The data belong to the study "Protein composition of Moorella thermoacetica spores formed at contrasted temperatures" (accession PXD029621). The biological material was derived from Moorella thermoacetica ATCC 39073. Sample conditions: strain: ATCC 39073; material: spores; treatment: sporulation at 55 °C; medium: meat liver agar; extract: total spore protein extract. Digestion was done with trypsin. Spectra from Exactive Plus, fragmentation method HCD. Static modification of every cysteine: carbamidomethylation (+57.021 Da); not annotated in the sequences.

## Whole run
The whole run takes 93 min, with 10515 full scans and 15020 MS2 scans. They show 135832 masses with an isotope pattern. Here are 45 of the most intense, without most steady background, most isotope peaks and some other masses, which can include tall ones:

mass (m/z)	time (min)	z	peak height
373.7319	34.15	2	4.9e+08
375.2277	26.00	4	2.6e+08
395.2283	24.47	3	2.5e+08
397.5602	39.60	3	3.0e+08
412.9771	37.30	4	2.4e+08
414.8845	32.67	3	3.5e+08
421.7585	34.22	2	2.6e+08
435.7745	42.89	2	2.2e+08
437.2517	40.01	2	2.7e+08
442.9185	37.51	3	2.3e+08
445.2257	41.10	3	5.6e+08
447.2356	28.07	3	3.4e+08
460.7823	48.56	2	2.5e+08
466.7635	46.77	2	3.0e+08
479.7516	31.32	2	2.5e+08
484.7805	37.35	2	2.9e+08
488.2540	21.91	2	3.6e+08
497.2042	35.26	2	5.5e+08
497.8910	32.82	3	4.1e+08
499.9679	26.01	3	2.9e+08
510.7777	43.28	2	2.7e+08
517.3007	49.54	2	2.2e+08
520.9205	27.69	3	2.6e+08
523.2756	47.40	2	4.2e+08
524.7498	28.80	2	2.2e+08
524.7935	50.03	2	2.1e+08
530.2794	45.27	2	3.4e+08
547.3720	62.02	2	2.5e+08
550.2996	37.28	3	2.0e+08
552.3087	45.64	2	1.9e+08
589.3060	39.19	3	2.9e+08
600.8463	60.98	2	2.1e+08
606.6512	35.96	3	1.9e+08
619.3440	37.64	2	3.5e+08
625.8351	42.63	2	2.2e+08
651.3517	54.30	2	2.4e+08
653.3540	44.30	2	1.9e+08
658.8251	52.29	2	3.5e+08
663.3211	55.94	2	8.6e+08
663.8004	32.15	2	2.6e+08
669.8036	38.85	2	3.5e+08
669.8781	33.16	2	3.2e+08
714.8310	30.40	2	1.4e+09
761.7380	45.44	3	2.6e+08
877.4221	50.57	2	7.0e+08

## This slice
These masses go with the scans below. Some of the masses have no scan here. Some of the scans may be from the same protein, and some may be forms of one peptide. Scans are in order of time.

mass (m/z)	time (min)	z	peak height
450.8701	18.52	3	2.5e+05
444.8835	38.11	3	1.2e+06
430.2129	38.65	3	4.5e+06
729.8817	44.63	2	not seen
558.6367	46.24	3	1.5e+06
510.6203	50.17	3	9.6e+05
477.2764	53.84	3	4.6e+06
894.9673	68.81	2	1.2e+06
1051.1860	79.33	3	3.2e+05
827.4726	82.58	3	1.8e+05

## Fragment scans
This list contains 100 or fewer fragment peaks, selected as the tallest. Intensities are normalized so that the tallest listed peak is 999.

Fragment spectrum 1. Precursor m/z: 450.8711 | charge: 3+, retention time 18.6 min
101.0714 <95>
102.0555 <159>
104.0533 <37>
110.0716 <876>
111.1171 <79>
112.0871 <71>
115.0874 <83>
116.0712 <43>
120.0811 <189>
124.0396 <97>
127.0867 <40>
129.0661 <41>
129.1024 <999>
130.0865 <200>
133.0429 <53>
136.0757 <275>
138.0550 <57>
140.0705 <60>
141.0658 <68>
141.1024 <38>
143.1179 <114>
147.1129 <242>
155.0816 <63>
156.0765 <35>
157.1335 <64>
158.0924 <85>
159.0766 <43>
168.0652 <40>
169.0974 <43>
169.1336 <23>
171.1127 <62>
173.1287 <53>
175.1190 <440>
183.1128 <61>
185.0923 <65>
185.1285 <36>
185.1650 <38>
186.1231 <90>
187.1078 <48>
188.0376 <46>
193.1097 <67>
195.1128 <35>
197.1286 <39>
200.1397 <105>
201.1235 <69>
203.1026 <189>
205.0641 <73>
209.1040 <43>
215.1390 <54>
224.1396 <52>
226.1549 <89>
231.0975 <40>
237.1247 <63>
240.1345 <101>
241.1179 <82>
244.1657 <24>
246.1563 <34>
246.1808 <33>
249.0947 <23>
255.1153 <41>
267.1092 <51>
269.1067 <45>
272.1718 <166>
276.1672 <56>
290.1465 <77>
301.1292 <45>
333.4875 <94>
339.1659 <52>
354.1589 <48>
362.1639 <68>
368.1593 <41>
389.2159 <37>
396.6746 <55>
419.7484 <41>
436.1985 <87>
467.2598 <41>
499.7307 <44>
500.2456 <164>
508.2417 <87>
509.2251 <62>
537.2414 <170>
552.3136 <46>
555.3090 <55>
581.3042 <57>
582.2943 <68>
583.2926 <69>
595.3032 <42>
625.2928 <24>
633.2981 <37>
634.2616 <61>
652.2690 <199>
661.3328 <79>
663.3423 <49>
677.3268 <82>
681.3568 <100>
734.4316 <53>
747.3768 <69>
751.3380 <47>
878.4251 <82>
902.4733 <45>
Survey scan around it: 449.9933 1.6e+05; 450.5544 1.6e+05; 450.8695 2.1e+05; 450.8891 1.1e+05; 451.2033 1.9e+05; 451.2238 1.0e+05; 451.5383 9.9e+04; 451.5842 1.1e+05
ID: unknown

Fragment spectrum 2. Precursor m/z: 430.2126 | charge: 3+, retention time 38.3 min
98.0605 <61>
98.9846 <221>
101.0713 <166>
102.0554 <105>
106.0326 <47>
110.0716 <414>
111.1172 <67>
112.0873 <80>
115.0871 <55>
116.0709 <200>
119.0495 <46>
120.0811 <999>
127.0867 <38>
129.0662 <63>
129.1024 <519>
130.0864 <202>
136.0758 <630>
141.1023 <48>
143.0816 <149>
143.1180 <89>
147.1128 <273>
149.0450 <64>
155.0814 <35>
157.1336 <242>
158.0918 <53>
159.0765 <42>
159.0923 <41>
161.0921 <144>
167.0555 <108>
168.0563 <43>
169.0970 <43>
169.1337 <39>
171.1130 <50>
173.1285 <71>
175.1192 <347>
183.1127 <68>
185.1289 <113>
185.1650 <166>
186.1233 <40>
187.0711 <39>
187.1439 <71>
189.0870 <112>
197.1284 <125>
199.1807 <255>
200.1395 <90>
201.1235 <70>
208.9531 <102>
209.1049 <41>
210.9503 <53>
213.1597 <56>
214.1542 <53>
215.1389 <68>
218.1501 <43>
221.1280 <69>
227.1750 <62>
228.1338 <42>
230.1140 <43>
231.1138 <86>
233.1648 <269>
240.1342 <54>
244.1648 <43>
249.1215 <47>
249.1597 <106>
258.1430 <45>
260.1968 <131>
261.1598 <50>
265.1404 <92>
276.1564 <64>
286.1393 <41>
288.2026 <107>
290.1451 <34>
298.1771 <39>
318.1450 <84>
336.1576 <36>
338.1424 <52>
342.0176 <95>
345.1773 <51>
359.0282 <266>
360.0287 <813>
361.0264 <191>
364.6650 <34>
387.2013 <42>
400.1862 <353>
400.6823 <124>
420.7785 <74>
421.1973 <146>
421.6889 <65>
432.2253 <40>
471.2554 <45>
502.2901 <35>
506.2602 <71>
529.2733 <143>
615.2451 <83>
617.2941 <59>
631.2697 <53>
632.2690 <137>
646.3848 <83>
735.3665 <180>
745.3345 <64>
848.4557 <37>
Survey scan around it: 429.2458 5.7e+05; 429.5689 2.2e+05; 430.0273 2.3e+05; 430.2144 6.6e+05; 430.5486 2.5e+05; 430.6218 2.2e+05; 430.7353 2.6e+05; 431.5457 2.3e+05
ID: unknown

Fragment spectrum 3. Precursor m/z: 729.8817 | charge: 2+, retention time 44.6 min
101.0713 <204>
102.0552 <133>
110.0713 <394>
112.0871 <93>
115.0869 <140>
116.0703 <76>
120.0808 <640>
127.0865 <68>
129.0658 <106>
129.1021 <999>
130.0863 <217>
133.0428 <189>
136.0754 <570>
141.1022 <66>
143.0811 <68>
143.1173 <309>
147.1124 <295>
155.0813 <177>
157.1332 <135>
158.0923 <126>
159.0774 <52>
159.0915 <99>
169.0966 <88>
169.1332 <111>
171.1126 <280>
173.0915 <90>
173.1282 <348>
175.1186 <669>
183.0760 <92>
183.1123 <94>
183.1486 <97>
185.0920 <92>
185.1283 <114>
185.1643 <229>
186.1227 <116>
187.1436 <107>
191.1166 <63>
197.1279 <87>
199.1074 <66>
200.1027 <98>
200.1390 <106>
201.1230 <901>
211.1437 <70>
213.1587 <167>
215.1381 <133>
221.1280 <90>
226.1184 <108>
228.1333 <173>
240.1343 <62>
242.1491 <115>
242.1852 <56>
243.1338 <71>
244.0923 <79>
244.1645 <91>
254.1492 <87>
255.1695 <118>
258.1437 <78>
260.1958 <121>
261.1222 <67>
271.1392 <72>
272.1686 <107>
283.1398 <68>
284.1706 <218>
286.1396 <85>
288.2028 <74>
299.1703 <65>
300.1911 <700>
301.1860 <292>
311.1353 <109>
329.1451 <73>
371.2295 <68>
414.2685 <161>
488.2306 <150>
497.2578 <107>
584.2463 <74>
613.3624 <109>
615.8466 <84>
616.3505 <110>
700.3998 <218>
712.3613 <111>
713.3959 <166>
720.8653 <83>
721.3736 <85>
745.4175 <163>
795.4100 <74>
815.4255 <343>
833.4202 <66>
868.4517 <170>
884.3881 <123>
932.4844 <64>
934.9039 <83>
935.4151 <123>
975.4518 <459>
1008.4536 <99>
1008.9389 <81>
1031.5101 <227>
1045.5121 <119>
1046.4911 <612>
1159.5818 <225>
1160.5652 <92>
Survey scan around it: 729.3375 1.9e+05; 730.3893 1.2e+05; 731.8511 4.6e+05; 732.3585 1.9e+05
ID: SLVIACDSAGAIGPK - firm, 99%
Fragment ions:
y1: 147.1124
y2: 244.1645
y3: 301.1860
y4: 414.2685
y7: 613.3624
y8: 700.3998
y9: 815.4255
y10: 975.4518
y10 2+: 488.2306
y11: 1046.4911
y12: 1159.5818
b2: 201.1230
b3: 300.1911
y1-H2O: 129.1021
y1-NH3: 130.0863
b2-H2O: 183.1123
a2: 173.1282
precursor-NH3 2+: 721.3736
int AGA: 200.1027
int GAI: 242.1491
int GAIG: 299.1703
Imm-C(cam): 133.0428

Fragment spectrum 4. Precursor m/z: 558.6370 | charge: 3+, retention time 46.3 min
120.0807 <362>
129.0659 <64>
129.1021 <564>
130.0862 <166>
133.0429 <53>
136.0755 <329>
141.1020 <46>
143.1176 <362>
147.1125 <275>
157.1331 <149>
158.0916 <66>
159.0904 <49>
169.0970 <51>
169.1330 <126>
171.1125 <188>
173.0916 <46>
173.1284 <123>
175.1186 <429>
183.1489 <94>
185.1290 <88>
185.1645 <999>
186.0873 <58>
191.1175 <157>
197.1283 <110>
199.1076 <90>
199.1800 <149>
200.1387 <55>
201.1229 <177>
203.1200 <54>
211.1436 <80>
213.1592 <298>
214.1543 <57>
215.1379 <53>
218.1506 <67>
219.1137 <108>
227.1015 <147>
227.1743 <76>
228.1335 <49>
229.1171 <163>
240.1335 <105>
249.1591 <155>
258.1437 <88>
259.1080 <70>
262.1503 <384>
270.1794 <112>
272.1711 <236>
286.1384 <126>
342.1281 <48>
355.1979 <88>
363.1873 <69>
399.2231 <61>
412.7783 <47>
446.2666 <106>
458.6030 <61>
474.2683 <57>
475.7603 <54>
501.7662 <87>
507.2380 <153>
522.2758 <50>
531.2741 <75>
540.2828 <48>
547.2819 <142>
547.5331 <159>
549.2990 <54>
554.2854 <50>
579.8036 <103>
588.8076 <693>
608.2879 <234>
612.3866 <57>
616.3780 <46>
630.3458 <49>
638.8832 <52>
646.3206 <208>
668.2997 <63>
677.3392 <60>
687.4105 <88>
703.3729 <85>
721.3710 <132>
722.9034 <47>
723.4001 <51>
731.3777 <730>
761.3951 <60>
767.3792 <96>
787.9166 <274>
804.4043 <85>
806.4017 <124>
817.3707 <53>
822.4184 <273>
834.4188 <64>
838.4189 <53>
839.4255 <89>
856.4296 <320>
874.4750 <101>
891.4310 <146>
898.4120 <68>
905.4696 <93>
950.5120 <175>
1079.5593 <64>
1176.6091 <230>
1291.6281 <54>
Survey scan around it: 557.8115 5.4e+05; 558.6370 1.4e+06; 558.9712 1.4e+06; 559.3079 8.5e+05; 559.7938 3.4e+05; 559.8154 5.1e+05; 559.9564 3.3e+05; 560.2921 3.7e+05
ID: VLGIDPEKTLTGSSEK - firm, 99%
Fragment ions:
y1: 147.1125
y3: 363.1873
y5: 507.2380
y6: 608.2879
y7: 721.3710
y8: 822.4184
y9: 950.5120
y9 2+: 475.7603
y10: 1079.5593
y10 2+: 540.2828
y11: 1176.6091
y11 2+: 588.8076
y12: 1291.6281
y12 2+: 646.3206
y14 2+: 731.3777
y15 2+: 787.9166
b2: 213.1592
b3: 270.1794
y1-H2O: 129.1021
y1-NH3: 130.0862
y2-H2O: 258.1437
y3-H2O 2+: 173.0916
y8-H2O: 804.4043
y10-H2O 2+: 531.2741
y11-H2O 2+: 579.8036
a2: 185.1645
int GID: 286.1384
int DPE: 342.1281
int PEK: 355.1979
int LGID: 399.2231

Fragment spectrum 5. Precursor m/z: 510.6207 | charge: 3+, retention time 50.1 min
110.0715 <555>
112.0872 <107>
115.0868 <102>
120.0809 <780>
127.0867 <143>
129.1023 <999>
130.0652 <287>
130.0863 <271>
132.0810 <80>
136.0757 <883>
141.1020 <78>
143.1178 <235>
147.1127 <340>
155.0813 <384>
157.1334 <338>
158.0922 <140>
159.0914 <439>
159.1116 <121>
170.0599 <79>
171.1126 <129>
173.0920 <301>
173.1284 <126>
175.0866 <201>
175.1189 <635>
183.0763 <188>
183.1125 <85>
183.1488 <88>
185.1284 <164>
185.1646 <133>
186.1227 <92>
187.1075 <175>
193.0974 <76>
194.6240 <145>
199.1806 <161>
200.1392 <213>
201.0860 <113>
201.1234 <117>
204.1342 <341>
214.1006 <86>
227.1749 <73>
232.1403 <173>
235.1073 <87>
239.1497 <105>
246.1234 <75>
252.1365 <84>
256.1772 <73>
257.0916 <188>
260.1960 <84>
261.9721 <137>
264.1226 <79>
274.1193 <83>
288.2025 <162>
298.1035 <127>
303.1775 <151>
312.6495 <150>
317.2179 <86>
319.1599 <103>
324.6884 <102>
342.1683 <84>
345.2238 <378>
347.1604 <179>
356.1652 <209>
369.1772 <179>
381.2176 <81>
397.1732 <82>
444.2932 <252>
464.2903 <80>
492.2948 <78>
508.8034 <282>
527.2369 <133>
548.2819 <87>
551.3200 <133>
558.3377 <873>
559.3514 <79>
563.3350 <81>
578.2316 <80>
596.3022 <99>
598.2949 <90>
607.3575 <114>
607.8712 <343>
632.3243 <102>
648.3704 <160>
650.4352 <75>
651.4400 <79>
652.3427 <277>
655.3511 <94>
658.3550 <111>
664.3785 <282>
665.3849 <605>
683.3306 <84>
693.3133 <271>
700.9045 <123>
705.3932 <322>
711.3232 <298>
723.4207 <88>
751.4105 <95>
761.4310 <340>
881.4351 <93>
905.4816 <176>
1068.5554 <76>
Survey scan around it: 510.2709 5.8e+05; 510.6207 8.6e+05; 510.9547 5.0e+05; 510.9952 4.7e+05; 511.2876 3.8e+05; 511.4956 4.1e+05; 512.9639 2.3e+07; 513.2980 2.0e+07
ID: EADVVRVPGYVLGR - firm, 99%
Fragment ions:
y1: 175.1189
y2: 232.1403
y3: 345.2238
y4: 444.2932
y5: 607.3575
y6: 664.3785
y7: 761.4310
y7 2+: 381.2176
y9 2+: 508.8034
y10 2+: 558.3377
y11 2+: 607.8712
y12 2+: 665.3849
y13 2+: 700.9045
b2: 201.0860
y1-NH3: 158.0922
b2-H2O: 183.0763
b3-H2O: 298.1035
b4-H2O: 397.1732
b6-H2O: 652.3427
b7-H2O: 751.4105
b9-H2O: 905.4816
b10-H2O: 1068.5554
a2: 173.0920
Imm-R-NH3: 112.0872
Imm-Y: 136.0757

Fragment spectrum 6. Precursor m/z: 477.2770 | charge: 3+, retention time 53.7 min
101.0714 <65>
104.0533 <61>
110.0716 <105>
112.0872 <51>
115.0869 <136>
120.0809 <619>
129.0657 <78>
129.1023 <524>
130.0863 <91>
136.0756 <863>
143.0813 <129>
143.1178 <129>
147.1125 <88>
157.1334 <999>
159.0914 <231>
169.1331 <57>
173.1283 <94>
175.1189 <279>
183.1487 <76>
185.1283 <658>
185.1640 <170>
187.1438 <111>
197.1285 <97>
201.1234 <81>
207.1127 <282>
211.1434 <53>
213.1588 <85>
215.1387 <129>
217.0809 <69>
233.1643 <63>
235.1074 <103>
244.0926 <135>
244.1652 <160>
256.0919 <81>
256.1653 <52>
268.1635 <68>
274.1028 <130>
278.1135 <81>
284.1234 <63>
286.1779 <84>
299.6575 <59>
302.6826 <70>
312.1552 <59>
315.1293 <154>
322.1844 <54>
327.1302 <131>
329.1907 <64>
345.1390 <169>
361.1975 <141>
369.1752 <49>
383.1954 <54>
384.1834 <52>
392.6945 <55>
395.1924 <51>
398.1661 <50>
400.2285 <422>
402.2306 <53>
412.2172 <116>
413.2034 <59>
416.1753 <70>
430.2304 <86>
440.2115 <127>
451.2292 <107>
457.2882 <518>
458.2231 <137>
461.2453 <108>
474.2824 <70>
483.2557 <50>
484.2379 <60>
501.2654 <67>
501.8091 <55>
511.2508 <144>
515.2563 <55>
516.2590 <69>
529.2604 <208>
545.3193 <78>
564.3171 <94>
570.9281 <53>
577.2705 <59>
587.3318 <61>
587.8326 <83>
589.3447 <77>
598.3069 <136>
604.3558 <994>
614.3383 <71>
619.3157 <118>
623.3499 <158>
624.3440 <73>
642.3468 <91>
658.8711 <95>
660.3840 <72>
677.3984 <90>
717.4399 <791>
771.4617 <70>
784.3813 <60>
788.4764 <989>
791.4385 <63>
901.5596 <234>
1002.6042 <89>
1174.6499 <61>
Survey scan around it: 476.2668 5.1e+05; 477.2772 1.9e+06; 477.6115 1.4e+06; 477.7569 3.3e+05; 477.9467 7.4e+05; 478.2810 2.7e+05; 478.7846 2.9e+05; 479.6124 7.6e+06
ID: LAAGDTLALFGRPK - firm, 99%
Fragment ions:
y1: 147.1125
y2: 244.1652
y4: 457.2882
y5: 604.3558
y5 2+: 302.6826
y6: 717.4399
y7: 788.4764
y8: 901.5596
y9: 1002.6042
y9 2+: 501.8091
y11: 1174.6499
y11 2+: 587.8326
y12 2+: 623.3499
y13 2+: 658.8711
b2: 185.1283
b3: 256.1653
b6: 529.2604
b7: 642.3468
y1-H2O: 129.1023
y1-NH3: 130.0863
y5-NH3: 587.3318
b6-H2O: 511.2508
a2: 157.1334
a6: 501.2654
int AG-CO: 101.0714
int AA-CO: 115.0869
int AG: 129.0657
int AA: 143.0813
int TL-CO: 187.1438
int TL-H2O: 197.1285
int TL: 215.1387
int DT: 217.0809
int AGD: 244.0926
int GDT-H2O: 256.0919
int TLA-H2O: 268.1635
int GDT: 274.1028
int TLA: 286.1779
int AAGD: 315.1293
int AGDT: 345.1390
int FGR: 361.1975
int LFGR: 474.2824
Imm-R-NH3: 112.0872
Imm-F: 120.0809

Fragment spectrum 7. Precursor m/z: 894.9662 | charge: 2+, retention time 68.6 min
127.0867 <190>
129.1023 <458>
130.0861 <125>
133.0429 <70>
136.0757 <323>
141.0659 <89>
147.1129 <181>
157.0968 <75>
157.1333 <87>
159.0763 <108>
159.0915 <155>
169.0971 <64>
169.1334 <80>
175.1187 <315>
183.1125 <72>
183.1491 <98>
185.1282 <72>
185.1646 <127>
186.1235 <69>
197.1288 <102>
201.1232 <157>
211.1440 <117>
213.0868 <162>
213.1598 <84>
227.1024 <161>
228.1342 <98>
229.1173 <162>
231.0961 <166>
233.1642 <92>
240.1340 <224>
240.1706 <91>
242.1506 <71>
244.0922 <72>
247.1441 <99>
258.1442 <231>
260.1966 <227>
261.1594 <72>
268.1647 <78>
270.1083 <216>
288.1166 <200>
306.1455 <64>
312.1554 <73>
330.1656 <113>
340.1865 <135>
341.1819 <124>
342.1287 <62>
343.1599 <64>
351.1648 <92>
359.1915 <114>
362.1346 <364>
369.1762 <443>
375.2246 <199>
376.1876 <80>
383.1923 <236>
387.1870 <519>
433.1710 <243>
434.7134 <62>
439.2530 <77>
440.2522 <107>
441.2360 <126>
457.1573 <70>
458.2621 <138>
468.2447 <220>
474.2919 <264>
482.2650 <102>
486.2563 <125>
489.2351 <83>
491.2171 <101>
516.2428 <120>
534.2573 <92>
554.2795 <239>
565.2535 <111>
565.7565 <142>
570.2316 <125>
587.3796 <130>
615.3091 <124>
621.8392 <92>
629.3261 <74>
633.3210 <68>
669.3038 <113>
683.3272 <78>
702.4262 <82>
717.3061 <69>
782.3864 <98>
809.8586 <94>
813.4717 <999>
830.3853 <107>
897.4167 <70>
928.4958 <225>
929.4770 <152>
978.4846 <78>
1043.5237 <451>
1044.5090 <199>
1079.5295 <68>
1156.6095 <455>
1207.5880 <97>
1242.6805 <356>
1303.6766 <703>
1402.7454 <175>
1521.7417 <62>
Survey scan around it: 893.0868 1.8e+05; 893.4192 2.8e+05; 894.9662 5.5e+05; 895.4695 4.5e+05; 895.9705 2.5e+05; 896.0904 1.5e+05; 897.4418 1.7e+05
ID: VGTEVFLDDPEIVDLK - firm, 99%
Fragment ions:
y1: 147.1129
y2: 260.1966
y3: 375.2246
y4: 474.2919
y5: 587.3796
y7: 813.4717
y8: 928.4958
y9: 1043.5237
y10: 1156.6095
y11: 1303.6766
y12: 1402.7454
b2: 157.0968
b3: 258.1442
b4: 387.1870
b5: 486.2563
b6: 633.3210
y1-NH3: 130.0861
b3-H2O: 240.1340
b4-H2O: 369.1762
b5-H2O: 468.2447
b6-H2O: 615.3091
a2: 129.1023
a4: 359.1915
a5: 458.2621
int GT-H2O: 141.0659
int GT: 159.0763
int IV-CO: 185.1646
int EV-CO: 201.1232
int DP: 213.0868
int IV: 213.1598
int PE: 227.1024
int EV: 229.1173
int TE: 231.0961
int FL-CO: 233.1642
int VF: 247.1441
int FL: 261.1594
int GTE-H2O: 270.1083
int GTE: 288.1166
int TEV-H2O: 312.1554
int TEV: 330.1656
int PEI: 340.1865
int DPE: 342.1287
int EVF: 376.1876
int PEIV: 439.2530
int DDPE: 457.1573
int FLDD: 491.2171
int PEIVD: 554.2795

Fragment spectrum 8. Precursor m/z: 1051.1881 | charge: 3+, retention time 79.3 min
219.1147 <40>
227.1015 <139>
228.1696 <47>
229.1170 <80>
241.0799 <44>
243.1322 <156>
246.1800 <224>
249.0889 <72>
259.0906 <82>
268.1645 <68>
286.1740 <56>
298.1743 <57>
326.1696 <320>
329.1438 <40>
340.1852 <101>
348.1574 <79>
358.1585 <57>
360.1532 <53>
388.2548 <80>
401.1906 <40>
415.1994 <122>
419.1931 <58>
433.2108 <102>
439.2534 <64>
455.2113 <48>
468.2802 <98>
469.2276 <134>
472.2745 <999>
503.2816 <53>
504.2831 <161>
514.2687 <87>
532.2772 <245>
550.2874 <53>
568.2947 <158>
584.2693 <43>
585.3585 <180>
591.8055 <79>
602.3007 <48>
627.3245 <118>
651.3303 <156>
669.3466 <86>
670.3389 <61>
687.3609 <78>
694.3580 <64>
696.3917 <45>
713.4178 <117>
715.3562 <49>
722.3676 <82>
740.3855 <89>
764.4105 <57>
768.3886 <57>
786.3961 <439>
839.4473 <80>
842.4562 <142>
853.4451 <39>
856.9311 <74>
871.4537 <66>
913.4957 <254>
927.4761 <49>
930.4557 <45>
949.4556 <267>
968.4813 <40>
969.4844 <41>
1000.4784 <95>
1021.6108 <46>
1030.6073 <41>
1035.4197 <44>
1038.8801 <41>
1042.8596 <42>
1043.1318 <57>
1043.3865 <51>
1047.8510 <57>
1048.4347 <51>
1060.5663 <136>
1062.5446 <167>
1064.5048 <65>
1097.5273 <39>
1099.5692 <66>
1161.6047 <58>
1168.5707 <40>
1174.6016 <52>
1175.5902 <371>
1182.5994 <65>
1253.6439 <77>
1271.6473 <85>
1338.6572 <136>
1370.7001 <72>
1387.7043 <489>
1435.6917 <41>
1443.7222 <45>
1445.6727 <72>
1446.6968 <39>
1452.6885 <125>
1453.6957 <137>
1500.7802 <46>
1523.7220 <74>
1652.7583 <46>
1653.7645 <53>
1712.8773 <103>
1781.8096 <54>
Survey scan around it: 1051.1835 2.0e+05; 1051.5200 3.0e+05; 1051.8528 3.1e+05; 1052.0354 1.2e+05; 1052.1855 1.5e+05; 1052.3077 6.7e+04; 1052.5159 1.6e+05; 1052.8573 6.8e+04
ID: unassigned

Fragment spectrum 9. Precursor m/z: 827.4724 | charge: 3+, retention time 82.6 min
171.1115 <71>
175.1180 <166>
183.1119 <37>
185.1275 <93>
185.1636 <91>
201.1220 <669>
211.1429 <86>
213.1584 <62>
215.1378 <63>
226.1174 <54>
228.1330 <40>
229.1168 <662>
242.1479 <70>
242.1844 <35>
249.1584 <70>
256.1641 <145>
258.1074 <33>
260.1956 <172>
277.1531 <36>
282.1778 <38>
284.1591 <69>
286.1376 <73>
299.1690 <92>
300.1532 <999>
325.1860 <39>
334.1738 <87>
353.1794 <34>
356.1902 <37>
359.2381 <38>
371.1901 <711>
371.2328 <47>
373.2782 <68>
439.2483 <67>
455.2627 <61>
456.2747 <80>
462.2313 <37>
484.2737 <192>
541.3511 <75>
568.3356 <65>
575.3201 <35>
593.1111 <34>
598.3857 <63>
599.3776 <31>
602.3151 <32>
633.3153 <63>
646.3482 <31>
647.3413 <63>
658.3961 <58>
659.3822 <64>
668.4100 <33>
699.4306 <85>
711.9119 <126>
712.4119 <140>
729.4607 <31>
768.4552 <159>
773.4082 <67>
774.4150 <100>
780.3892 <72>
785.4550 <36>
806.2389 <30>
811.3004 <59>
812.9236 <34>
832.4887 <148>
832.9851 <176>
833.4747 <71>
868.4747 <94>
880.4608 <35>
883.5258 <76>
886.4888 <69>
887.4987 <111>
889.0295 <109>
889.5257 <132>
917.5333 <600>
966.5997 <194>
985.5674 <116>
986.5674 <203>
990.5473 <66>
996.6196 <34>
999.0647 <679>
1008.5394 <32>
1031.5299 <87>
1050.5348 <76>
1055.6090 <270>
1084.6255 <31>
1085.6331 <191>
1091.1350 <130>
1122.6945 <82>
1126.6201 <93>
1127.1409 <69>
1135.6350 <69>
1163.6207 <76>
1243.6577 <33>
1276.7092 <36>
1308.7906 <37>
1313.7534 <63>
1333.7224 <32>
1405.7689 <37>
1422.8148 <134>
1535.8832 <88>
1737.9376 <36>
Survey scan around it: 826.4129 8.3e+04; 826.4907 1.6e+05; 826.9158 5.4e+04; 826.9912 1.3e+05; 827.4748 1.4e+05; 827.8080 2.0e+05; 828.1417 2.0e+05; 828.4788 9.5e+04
ID: DLAALYGLQINWRPGLTGPALLK - firm, 99%
Fragment ions:
y2: 260.1956
y3: 373.2782
y6: 598.3857
y7: 699.4306
y10: 966.5997
y11: 1122.6945
y12: 1308.7906
y13: 1422.8148
y13 2+: 711.9119
y14: 1535.8832
y14 2+: 768.4552
y15 2+: 832.4887
y16 2+: 889.0295
y17 2+: 917.5333
y18 2+: 999.0647
y19 2+: 1055.6090
y20 2+: 1091.1350
b2: 229.1168
b3: 300.1532
b4: 371.1901
b5: 484.2737
b6: 647.3413
y2-H2O: 242.1844
y13-NH3: 1405.7689
y18-NH3 2+: 990.5473
b4-H2O: 353.1794
a2: 201.1220
int GL: 171.1115
int LA: 185.1275
int LT: 215.1378
int GPA: 226.1174
int IN: 228.1330
int LQ: 242.1479
int LY-CO: 249.1584
int LAA: 256.1641
int LY: 277.1531
int PAL: 282.1778
int GLQ: 299.1690
int LYG: 334.1738
int QIN: 356.1902
int YGLQ: 462.2313
y13 2+ iso1: 712.4119
y15 2+ iso1: 832.9851
y16 2+ iso1: 889.5257
Probably mixed in: LVQNLVVLDALDLAR, charge 2, m/z 826.49; its peaks: y1 175.1180, b2 213.1584, y3 359.2381, b4 455.2627, y7 773.4082, y8 886.4888, y9 985.5674, y10 1084.6255

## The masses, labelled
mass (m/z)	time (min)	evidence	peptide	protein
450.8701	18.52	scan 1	no label	-
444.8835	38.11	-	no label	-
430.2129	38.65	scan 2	no label	-
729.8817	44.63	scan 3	SLVIACDSAGAIGPK	PurM-like N-terminal domain-containing protein (Q2RM14)
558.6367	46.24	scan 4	VLGIDPEKTLTGSSEK	PurM-like N-terminal domain-containing protein (Q2RM14)
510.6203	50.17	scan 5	EADVVRVPGYVLGR	PurM-like N-terminal domain-containing protein (Q2RM14)
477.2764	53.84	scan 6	LAAGDTLALFGRPK	PurM-like N-terminal domain-containing protein (Q2RM14)
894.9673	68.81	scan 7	VGTEVFLDDPEIVDLK	PurM-like N-terminal domain-containing protein (Q2RM14)
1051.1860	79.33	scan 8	no label	-
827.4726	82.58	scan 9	DLAALYGLQINWRPGLTGPALLK	PurM-like N-terminal domain-containing protein (Q2RM14)

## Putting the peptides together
- Scans 3, 4, 5, 6, 7 and 9: 6 peptides of PurM-like N-terminal domain-containing protein (Moth_0190, Q2RM14). These scans cover residues 24-52, 97-112, 139-168 and 196-218 of its 258 residues.